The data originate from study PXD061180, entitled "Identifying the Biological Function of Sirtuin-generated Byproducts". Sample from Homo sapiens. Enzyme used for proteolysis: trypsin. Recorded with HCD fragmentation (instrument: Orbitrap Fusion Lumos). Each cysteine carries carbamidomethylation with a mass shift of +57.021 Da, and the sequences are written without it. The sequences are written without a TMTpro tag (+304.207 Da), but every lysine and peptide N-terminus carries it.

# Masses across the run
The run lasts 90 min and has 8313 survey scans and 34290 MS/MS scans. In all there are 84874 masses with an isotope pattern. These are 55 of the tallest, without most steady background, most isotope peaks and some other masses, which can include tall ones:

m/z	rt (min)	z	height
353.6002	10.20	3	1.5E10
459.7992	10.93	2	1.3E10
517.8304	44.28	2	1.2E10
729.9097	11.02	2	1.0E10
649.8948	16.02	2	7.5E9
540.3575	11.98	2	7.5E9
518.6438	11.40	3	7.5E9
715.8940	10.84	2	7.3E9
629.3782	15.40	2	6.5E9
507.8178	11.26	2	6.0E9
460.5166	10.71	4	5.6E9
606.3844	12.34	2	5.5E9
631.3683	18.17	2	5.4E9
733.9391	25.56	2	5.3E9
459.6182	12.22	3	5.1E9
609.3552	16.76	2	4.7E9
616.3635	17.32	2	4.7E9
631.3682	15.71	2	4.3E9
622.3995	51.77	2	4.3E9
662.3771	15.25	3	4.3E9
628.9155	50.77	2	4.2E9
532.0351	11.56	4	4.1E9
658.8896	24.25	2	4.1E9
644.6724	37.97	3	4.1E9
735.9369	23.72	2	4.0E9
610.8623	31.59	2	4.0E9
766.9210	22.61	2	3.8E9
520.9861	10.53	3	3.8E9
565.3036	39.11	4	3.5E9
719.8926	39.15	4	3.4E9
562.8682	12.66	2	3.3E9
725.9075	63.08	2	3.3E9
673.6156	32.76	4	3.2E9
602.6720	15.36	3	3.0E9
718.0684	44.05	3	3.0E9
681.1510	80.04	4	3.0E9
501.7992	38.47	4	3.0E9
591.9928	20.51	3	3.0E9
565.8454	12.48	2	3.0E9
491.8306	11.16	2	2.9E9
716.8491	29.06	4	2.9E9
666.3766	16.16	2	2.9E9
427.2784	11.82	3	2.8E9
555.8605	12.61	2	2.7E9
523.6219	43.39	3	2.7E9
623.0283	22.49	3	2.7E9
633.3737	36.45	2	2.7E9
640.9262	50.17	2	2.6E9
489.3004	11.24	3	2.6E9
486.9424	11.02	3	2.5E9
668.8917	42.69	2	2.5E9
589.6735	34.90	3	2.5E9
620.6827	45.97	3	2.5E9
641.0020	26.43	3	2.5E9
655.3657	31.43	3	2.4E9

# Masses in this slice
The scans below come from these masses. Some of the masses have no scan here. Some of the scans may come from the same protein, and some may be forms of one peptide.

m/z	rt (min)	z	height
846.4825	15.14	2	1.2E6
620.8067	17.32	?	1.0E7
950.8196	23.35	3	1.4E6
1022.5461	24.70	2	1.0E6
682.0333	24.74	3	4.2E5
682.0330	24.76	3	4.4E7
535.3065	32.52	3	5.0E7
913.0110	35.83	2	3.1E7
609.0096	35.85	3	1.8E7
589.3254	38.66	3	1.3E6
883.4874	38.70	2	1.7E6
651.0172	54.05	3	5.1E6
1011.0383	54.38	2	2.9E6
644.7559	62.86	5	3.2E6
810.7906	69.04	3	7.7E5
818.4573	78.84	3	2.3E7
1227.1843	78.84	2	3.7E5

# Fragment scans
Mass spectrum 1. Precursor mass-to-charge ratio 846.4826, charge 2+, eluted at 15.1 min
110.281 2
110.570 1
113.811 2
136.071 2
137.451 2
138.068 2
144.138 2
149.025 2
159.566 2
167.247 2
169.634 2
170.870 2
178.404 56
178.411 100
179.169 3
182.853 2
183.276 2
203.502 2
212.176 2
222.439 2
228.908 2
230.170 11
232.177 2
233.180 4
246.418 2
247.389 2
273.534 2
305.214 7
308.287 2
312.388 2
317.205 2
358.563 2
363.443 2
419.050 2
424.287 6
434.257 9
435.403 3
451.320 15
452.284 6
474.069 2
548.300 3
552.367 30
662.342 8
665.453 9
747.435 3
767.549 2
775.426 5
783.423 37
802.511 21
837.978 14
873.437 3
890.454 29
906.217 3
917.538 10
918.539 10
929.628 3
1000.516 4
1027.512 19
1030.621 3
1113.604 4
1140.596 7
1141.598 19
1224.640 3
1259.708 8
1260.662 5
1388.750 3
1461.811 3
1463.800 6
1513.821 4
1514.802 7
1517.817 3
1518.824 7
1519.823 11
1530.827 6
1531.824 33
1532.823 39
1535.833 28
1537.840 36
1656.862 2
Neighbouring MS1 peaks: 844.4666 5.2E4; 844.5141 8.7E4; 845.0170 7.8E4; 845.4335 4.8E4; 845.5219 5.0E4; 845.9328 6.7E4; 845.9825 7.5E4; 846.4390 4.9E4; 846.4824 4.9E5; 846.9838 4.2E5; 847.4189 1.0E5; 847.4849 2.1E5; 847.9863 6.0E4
Marked peaks: 451.320 -> y1; 552.367 -> y2; 665.453 -> y3; 802.511 -> y4; 917.538 -> y5; 1030.621 -> y6; 434.257 -> b1; 548.300 -> b2; 662.342 -> b3; 775.426 -> b4; 890.454 -> b5; 1027.512 -> b6; 1140.596 -> b7; 747.435 -> a4; 305.214 -> cleaved tag; 918.539 -> y5 13C
Rank 1: ENNIDHITK [0.99]
From: Acyl-CoA-binding domain-containing protein 6 (ACBD6, Q9BR61)

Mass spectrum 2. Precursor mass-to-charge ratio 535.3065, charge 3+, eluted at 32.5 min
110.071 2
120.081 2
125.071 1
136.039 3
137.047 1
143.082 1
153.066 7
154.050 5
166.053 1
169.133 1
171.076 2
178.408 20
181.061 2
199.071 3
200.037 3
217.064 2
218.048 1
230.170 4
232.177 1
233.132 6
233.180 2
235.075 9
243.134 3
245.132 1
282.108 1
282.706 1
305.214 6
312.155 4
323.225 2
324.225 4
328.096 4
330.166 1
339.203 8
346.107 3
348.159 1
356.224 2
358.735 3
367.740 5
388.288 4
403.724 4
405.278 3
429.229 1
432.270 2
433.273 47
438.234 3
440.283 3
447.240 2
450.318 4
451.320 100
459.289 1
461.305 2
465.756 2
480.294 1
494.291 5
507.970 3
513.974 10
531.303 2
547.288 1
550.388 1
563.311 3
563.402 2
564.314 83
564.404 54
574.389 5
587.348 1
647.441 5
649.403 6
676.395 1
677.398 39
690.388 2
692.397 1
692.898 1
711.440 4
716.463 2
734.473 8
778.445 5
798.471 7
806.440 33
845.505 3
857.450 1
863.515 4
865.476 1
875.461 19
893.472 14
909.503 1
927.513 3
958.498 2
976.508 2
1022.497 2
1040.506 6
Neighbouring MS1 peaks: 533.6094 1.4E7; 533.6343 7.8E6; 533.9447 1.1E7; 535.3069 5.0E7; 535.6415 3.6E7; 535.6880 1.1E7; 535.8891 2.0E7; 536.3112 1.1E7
Marked peaks: 451.320 -> y1; 564.404 -> y2; 282.706 -> y2 2+; 711.440 -> y3; 356.224 -> y3 2+; 798.471 -> y4; 958.498 -> y5; 806.440 -> b4; 893.472 -> b5; 1040.506 -> b6; 647.441 -> y3-CH4SO; 324.225 -> y3-CH4SO 2+; 734.473 -> y4-CH4SO; 875.461 -> b5-H2O; 976.508 -> b6-CH4SO; 1022.497 -> b6-H2O; 778.445 -> a4; 865.476 -> a5; 513.974 -> prec-CH4SO 3+; 348.159 -> internal SM[Oxidation]L; 305.214 -> cleaved tag
Rank 1: IDLCSM[Oxidation]LK [0.99]
From: A-kinase anchor protein 7 isoform gamma (AKAP7, Q9P0M2)

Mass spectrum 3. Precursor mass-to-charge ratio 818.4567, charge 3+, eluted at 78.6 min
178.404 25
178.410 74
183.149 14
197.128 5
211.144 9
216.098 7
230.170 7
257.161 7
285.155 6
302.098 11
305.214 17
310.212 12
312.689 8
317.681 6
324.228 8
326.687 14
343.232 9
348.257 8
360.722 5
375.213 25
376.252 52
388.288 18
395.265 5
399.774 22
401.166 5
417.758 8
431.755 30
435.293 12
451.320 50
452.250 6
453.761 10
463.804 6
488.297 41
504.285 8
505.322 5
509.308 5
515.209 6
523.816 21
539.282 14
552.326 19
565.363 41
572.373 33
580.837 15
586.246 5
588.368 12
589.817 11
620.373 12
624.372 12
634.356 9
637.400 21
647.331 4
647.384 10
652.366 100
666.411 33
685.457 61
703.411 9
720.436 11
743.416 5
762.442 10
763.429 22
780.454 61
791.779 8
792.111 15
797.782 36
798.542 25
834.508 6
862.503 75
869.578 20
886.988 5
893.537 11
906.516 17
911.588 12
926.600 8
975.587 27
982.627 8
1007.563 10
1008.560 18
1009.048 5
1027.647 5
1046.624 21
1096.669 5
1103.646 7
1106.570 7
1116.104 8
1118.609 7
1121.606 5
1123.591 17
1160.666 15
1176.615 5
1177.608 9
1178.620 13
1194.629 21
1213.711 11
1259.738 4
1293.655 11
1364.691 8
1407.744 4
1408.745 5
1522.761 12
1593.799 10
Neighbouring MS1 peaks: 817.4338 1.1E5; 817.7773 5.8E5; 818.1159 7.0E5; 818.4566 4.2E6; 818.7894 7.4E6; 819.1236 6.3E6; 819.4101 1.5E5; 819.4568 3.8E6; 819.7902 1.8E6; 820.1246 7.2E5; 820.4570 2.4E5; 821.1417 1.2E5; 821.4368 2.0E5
Marked peaks: 451.320 -> y1; 565.363 -> y2; 666.411 -> y3; 780.454 -> y4; 893.537 -> y5; 1008.560 -> y6; 1123.591 -> y7; 1194.629 -> y8; 1407.744 -> y11; 452.250 -> b1; 539.282 -> b2; 652.366 -> b3; 862.503 -> b5; 975.587 -> b6; 1046.624 -> b7; 1103.646 -> b8; 1160.666 -> b9; 1259.738 -> b10; 762.442 -> y4-H2O; 763.429 -> y4-NH3; 1106.570 -> y7-NH3; 1176.615 -> y8-H2O; 1177.608 -> y8-NH3; 588.368 -> b3-CH4SO; 634.356 -> b3-H2O; 911.588 -> b6-CH4SO; 982.627 -> b7-CH4SO; 1096.669 -> b9-CH4SO; 624.372 -> a3; 834.508 -> a5; 285.155 -> internal AGGV; 302.098 -> internal ADD; 324.228 -> internal LPL; 395.265 -> internal PLLA; 401.166 -> internal VADD; 509.308 -> internal PLLAGG; 305.214 -> cleaved tag; 1408.745 -> y11 13C
Rank 1: M[Oxidation]SLPLLAGGVADDINTNK [0.99]
From: Disks large-associated protein 5 (DLGAP5, Q15398)

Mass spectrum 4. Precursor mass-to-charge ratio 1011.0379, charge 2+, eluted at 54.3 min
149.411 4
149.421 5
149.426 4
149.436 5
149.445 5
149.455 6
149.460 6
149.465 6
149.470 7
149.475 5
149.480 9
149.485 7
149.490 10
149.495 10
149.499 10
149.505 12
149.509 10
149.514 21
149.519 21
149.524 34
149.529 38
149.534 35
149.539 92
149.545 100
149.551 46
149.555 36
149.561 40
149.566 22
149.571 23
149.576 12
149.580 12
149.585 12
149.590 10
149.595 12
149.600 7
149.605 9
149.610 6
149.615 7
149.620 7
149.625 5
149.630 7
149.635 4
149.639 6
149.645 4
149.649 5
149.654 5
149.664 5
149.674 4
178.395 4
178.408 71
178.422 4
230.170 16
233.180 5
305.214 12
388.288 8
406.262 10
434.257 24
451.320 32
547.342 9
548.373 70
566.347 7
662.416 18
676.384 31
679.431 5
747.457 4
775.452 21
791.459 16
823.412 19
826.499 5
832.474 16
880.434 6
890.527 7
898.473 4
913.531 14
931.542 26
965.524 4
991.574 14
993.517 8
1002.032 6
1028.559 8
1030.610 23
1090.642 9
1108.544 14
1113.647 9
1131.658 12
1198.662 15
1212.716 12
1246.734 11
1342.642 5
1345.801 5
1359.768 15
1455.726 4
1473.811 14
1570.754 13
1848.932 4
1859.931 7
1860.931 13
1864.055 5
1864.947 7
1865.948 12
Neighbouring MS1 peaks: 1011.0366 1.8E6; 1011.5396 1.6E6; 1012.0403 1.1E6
Marked peaks: 451.320 -> y1; 566.347 -> y2; 679.431 -> y3; 826.499 -> y4; 913.531 -> y5; 1028.559 -> y6; 1198.662 -> y8; 406.262 -> b1; 823.412 -> b5; 880.434 -> b6; 993.517 -> b7; 1108.544 -> b8; 1342.642 -> b10; 1455.726 -> b11; 1570.754 -> b12; 965.524 -> a7; 1002.032 -> prec-H2O 2+; 305.214 -> cleaved tag
Rank 1: TSNTDGIDSFLDK [0.90]
From: Long-chain fatty acid transport protein 2 (SLC27A2, O14975)

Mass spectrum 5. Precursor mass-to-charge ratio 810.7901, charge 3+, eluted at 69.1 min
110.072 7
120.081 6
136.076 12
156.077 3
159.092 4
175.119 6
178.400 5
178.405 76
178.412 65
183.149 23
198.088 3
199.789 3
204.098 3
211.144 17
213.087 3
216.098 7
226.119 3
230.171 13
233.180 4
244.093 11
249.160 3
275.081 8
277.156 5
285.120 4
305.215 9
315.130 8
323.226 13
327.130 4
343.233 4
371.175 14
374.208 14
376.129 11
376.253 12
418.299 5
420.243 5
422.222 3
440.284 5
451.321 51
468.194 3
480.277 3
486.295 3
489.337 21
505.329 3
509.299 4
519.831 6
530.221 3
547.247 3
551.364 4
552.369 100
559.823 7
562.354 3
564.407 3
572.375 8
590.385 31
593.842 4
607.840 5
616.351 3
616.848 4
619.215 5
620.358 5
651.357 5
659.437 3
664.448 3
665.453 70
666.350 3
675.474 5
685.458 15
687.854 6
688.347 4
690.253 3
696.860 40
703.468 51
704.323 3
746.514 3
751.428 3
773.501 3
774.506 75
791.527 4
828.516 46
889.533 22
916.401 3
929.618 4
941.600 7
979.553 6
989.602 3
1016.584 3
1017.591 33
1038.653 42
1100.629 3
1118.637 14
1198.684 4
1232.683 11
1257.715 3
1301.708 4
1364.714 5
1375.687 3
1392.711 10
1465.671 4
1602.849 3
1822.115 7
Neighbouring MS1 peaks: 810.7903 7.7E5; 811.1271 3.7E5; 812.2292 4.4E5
Marked peaks: 451.321 -> y1; 552.369 -> y2; 665.453 -> y3; 828.516 -> y4; 941.600 -> y5; 1038.653 -> y6; 519.831 -> y6 2+; 1198.684 -> y7; 376.253 -> b1; 489.337 -> b2; 590.385 -> b3; 703.468 -> b4; 774.506 -> b5; 889.533 -> b6; 1017.591 -> b7; 1118.637 -> b8; 1232.683 -> b9; 1392.711 -> b10; 1602.849 -> b12; 572.375 -> b3-H2O; 685.458 -> b4-H2O; 1100.629 -> b8-H2O; 1375.687 -> b10-NH3; 675.474 -> a4; 746.514 -> a5; 989.602 -> a7; 1364.714 -> a10; 183.149 -> internal PL-CO; 198.088 -> internal TN-H2O; 211.144 -> internal PL; 216.098 -> internal TN; 244.093 -> internal N[Deamidated]Q; 249.160 -> internal LY-CO; 275.081 -> internal NC; 277.156 -> internal LY; 315.130 -> internal AN[Deamidated]Q; 371.175 -> internal CPL; 374.208 -> internal PLY; 376.129 -> internal TNC; 136.076 -> imm. Y; 305.215 -> cleaved tag
Rank 1: AITIAN[Deamidated]QTNCPLYITK [0.99]
From: Dihydropyrimidinase-related protein 2 (DPYSL2, Q16555)

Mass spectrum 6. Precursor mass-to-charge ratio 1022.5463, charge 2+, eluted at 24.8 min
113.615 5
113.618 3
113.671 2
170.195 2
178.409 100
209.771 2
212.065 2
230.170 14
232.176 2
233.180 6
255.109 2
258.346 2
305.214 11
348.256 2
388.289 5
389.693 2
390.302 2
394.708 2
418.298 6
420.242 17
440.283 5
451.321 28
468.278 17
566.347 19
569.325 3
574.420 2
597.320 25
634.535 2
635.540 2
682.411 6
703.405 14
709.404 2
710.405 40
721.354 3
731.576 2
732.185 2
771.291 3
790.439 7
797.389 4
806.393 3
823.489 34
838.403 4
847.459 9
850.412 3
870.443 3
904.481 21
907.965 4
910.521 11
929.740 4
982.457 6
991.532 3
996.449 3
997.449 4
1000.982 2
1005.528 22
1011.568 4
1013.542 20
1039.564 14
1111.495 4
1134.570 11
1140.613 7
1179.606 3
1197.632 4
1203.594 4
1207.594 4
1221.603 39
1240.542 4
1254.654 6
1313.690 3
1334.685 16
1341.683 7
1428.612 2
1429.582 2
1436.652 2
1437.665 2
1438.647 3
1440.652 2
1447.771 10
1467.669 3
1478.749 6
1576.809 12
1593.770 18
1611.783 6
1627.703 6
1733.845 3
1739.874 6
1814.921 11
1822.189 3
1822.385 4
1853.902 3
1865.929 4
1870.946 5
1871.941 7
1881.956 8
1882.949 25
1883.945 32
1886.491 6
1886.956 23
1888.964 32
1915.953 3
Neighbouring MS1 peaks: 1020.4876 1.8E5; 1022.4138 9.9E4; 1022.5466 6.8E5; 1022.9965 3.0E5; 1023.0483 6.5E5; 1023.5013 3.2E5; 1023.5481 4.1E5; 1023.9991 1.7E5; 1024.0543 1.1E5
Marked peaks: 451.321 -> y1; 566.347 -> y2; 703.405 -> y3; 790.439 -> y4; 847.459 -> y5; 904.481 -> y6; 1005.528 -> y7; 1134.570 -> y8; 1221.603 -> y9; 1334.685 -> y10; 1447.771 -> y11; 1576.809 -> y12; 468.278 -> b1; 597.320 -> b2; 710.405 -> b3; 823.489 -> b4; 910.521 -> b5; 1039.564 -> b6; 1140.613 -> b7; 1197.632 -> b8; 1254.654 -> b9; 1341.683 -> b10; 1478.749 -> b11; 1593.770 -> b12; 797.389 -> b12 2+; 1203.594 -> y9-H2O; 440.283 -> a1; 569.325 -> a2; 682.411 -> a3; 1011.568 -> a6; 1313.690 -> a10; 1013.542 -> prec-H2O 2+; 305.214 -> cleaved tag
Rank 1: YELISETGGSHDK [0.99]
From: Interleukin enhancer-binding factor 3 (ILF3, Q12906) (or a close relative)

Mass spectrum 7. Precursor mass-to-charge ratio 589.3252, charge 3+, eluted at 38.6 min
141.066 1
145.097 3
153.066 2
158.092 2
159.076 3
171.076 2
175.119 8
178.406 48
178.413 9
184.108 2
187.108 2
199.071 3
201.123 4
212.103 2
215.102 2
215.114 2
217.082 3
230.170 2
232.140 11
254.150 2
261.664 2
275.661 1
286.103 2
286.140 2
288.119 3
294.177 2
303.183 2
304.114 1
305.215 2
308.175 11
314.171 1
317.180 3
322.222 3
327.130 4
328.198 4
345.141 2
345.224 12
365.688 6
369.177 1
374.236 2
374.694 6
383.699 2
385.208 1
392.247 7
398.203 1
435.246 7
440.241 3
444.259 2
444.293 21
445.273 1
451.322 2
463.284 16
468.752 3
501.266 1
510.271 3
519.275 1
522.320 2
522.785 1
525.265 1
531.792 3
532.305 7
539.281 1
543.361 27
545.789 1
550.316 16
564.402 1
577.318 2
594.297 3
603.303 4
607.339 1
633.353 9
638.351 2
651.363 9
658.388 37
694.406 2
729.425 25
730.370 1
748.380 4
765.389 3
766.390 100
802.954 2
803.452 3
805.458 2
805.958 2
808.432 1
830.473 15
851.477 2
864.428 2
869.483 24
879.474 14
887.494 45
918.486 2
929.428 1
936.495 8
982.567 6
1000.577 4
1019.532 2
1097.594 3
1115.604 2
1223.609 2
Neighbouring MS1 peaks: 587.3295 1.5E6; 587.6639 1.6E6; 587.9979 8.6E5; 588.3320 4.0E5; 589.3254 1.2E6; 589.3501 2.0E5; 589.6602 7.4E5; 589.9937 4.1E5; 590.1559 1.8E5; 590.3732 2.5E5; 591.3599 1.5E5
Marked peaks: 175.119 -> y1; 232.140 -> y2; 345.224 -> y3; 444.293 -> y4; 543.361 -> y5; 658.388 -> y6; 729.425 -> y7; 830.473 -> y8; 887.494 -> y9; 1000.577 -> y10; 1115.604 -> y11; 392.247 -> b1; 463.284 -> b2; 550.316 -> b3; 651.363 -> b4; 766.390 -> b5; 879.474 -> b6; 936.495 -> b7; 1223.609 -> b10; 158.092 -> y1-NH3; 215.114 -> y2-NH3; 328.198 -> y3-NH3; 869.483 -> y9-H2O; 435.246 -> y9-H2O 2+; 982.567 -> y10-H2O; 1097.594 -> y11-H2O; 445.273 -> b2-H2O; 532.305 -> b3-H2O; 633.353 -> b4-H2O; 748.380 -> b5-H2O; 918.486 -> b7-H2O; 1019.532 -> b8-H2O; 522.320 -> a3; 851.477 -> a6; 141.066 -> internal AS-H2O; 159.076 -> internal AS; 187.108 -> internal DV-CO; 199.071 -> internal TD-H2O; 215.102 -> internal DV; 217.082 -> internal TD; 286.103 -> internal STD-H2O; 286.140 -> internal DLG; 288.119 -> internal TAD; 304.114 -> internal STD; 314.171 -> internal DVV; 345.141 -> internal GTAD; 385.208 -> internal ADVV; 305.215 -> cleaved tag
Rank 1: SASTDLGTADVVLGR [0.99]
From: R3H domain-containing protein 2 (R3HDM2, Q9Y2K5)

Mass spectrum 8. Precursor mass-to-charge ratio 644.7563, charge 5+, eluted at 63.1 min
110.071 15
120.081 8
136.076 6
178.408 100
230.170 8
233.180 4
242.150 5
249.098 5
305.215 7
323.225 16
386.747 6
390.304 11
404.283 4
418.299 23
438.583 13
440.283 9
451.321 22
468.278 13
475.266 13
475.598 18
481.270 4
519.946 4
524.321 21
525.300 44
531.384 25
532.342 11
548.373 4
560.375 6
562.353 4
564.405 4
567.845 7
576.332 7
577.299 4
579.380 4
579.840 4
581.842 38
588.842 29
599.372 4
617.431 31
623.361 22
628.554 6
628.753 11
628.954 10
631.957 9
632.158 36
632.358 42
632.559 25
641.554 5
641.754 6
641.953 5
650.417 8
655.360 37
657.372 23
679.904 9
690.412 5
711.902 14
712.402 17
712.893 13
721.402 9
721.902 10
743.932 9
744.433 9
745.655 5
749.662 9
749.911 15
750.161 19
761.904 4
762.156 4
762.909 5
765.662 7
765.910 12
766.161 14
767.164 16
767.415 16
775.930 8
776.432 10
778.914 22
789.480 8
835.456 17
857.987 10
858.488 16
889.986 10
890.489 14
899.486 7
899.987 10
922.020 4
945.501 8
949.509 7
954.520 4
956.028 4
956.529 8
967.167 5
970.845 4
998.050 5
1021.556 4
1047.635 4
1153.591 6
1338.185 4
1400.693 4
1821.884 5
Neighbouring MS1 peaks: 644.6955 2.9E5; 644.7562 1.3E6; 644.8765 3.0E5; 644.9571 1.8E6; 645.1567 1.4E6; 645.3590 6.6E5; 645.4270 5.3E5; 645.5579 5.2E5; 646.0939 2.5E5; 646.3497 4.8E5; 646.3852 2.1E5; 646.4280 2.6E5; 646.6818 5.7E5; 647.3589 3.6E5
Marked peaks: none made
Rank 1: unassigned

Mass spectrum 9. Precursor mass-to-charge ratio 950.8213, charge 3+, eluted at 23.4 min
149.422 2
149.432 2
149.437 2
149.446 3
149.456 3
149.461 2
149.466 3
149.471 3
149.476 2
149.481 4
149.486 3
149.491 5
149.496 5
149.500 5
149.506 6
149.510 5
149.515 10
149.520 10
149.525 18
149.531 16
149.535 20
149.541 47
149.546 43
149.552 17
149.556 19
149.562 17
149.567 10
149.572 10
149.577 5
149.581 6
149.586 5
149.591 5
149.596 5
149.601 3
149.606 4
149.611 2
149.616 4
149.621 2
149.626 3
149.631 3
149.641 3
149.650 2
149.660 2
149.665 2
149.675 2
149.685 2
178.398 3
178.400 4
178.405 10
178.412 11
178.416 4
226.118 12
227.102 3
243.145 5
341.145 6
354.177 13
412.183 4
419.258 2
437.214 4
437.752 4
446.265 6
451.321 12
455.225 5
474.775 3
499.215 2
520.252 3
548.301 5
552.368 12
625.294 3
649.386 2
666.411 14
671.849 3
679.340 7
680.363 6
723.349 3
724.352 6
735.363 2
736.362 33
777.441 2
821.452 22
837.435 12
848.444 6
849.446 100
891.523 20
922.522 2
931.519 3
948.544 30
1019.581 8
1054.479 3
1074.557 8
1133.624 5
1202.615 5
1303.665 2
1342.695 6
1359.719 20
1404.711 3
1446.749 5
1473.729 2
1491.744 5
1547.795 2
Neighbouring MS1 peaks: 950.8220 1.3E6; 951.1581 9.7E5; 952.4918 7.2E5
Marked peaks: 451.321 -> y1; 552.368 -> y2; 666.411 -> y3; 891.523 -> y5; 446.265 -> y5 2+; 948.544 -> y6; 474.775 -> y6 2+; 1019.581 -> y7; 1133.624 -> y8; 1359.719 -> y10; 680.363 -> y10 2+; 1446.749 -> y11; 1547.795 -> y12; 419.258 -> b1; 548.301 -> b2; 679.340 -> b3; 736.362 -> b4; 849.446 -> b5; 1074.557 -> b7; 1202.615 -> b8; 1303.665 -> b9; 1404.711 -> b10; 1491.744 -> b11; 649.386 -> y3-NH3; 777.441 -> y4-NH3; 437.752 -> y5-NH3 2+; 931.519 -> y6-NH3; 1342.695 -> y10-NH3; 671.849 -> y10-NH3 2+; 1473.729 -> b11-H2O; 821.452 -> a5; 226.118 -> internal PQ; 227.102 -> internal PE; 341.145 -> internal PEN; 354.177 -> internal PQQ; 412.183 -> internal PENA; 455.225 -> internal PQQT
Rank 1: NEMGIPQQTTSPENAGPQNTK [0.99]
From: Disks large-associated protein 5 (DLGAP5, Q15398)

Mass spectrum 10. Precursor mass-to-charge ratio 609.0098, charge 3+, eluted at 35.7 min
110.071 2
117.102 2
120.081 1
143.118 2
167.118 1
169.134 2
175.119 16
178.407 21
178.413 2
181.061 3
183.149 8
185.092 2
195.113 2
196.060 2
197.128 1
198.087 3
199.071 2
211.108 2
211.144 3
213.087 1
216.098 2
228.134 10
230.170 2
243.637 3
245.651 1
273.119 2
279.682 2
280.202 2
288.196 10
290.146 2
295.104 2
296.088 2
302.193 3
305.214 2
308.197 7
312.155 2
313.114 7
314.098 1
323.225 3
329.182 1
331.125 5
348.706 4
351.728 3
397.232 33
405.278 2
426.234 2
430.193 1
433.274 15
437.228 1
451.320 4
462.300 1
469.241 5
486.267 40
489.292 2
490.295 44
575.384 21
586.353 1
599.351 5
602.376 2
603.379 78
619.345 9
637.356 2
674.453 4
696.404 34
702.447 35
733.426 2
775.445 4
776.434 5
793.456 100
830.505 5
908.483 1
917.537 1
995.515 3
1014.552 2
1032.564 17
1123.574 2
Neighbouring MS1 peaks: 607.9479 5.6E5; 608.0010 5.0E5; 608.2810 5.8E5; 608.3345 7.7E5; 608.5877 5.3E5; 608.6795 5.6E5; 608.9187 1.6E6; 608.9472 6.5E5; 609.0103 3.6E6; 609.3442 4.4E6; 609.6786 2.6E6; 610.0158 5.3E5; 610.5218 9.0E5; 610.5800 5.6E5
Marked peaks: 175.119 -> y1; 290.146 -> y2; 195.113 -> y3 2+; 486.267 -> y4; 243.637 -> y4 2+; 599.351 -> y5; 696.404 -> y6; 348.706 -> y6 2+; 793.456 -> y7; 397.232 -> y7 2+; 908.483 -> y8; 995.515 -> y9; 1123.574 -> y10; 433.274 -> b1; 490.295 -> b2; 603.379 -> b3; 702.447 -> b4; 830.505 -> b5; 917.537 -> b6; 1032.564 -> b7; 273.119 -> y2-NH3; 469.241 -> y4-NH3; 775.445 -> y7-H2O; 776.434 -> y7-NH3; 586.353 -> b3-NH3; 1014.552 -> b7-H2O; 405.278 -> a1; 462.300 -> a2; 575.384 -> a3; 674.453 -> a4; 169.134 -> internal PV-CO; 183.149 -> internal PI-CO; 185.092 -> internal DP-CO; 197.128 -> internal PV; 198.087 -> internal QS-H2O; 211.144 -> internal PI; 213.087 -> internal DP; 216.098 -> internal QS; 228.134 -> internal VQ; 308.197 -> internal PPI; 312.155 -> internal PVD; 313.114 -> internal QSD-H2O; 331.125 -> internal QSD; 430.193 -> internal VQSD; 619.345 -> internal PPIPVD; 305.214 -> cleaved tag
Rank 1: QGIVQSDPPIPVDR [0.99]
From: ADP-ribosylation factor-binding protein GGA3 (GGA3, Q9NZ52)

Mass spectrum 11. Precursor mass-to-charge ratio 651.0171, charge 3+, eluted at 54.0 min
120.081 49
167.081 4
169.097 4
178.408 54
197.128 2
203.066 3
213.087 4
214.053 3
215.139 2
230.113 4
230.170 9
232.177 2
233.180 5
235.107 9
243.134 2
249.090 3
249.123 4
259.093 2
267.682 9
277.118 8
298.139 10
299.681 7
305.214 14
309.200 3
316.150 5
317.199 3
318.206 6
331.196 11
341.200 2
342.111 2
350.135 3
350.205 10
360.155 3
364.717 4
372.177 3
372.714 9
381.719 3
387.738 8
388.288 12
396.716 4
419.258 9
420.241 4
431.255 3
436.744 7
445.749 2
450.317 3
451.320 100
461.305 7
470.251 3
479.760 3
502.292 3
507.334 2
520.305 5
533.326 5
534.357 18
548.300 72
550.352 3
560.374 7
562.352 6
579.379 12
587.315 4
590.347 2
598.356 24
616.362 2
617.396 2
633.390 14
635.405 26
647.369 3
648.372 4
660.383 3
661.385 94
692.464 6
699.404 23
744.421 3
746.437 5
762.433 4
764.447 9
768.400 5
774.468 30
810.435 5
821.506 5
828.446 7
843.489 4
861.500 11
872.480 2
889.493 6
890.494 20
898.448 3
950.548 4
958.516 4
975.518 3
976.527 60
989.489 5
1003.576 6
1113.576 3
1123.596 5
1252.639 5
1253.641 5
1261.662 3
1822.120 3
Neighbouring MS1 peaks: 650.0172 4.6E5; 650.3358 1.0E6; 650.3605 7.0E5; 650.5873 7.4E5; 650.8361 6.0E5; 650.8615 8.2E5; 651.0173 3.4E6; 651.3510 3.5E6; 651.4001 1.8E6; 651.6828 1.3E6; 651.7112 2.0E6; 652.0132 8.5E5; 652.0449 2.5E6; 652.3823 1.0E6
Marked peaks: 451.320 -> y1; 598.356 -> y2; 299.681 -> y2 2+; 699.404 -> y3; 350.205 -> y3 2+; 828.446 -> y4; 975.518 -> y5; 419.258 -> b1; 548.300 -> b2; 661.385 -> b3; 774.468 -> b4; 861.500 -> b5; 976.527 -> b6; 1123.596 -> b7; 1252.639 -> b8; 534.357 -> y2-CH4SO; 267.682 -> y2-CH4SO 2+; 635.405 -> y3-CH4SO; 318.206 -> y3-CH4SO 2+; 341.200 -> y3-H2O 2+; 764.447 -> y4-CH4SO; 810.435 -> y4-H2O; 1113.576 -> y7-CH4SO; 843.489 -> b5-H2O; 958.516 -> b6-H2O; 520.305 -> a2; 633.390 -> a3; 203.066 -> internal SD; 215.139 -> internal EI-CO; 243.134 -> internal EI; 249.090 -> internal TM[Oxidation]; 249.123 -> internal FE-CO; 277.118 -> internal FE; 298.139 -> internal LSD-H2O; 316.150 -> internal LSD; 350.135 -> internal SDF; 120.081 -> imm. F; 305.214 -> cleaved tag; 1253.641 -> b8 13C
Rank 1: NEILSDFETM[Oxidation]K [0.99]
From: E3 ubiquitin-protein ligase TRIM13 (TRIM13, O60858)

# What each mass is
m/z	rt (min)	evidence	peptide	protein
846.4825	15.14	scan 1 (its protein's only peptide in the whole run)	ENNIDHITK	ACBD6 (rests on one peptide)
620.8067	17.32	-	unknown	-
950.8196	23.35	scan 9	NEMGIPQQTTSPENAGPQNTK	DLGAP5
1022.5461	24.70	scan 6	YELISETGGSHDK	ILF3 (or a close relative)
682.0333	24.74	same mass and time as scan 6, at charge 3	YELISETGGSHDK	ILF3 (or a close relative)
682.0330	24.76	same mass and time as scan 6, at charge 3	YELISETGGSHDK	ILF3 (or a close relative)
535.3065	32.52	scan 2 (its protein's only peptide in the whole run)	IDLCSM[Oxidation]LK	AKAP7 (rests on one peptide)
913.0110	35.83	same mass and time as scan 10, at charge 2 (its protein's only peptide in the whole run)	QGIVQSDPPIPVDR	GGA3 (rests on one peptide)
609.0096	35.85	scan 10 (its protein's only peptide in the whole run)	QGIVQSDPPIPVDR	GGA3 (rests on one peptide)
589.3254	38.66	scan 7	SASTDLGTADVVLGR	R3HDM2
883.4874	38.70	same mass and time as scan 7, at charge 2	SASTDLGTADVVLGR	R3HDM2
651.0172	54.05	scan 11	NEILSDFETM[Oxidation]K	TRIM13
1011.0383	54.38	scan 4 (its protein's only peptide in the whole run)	TSNTDGIDSFLDK	SLC27A2 (rests on one peptide)
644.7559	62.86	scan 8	unknown	-
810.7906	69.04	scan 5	AITIAN[Deamidated]QTNCPLYITK	DPYSL2
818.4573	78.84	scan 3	M[Oxidation]SLPLLAGGVADDINTNK	DLGAP5
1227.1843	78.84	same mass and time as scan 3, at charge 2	M[Oxidation]SLPLLAGGVADDINTNK	DLGAP5

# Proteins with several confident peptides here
- Scans 3 and 9: 2 peptides of Disks large-associated protein 5 (DLGAP5, Q15398). These scans cover residues 652-672 and 724-741 of its 846 residues.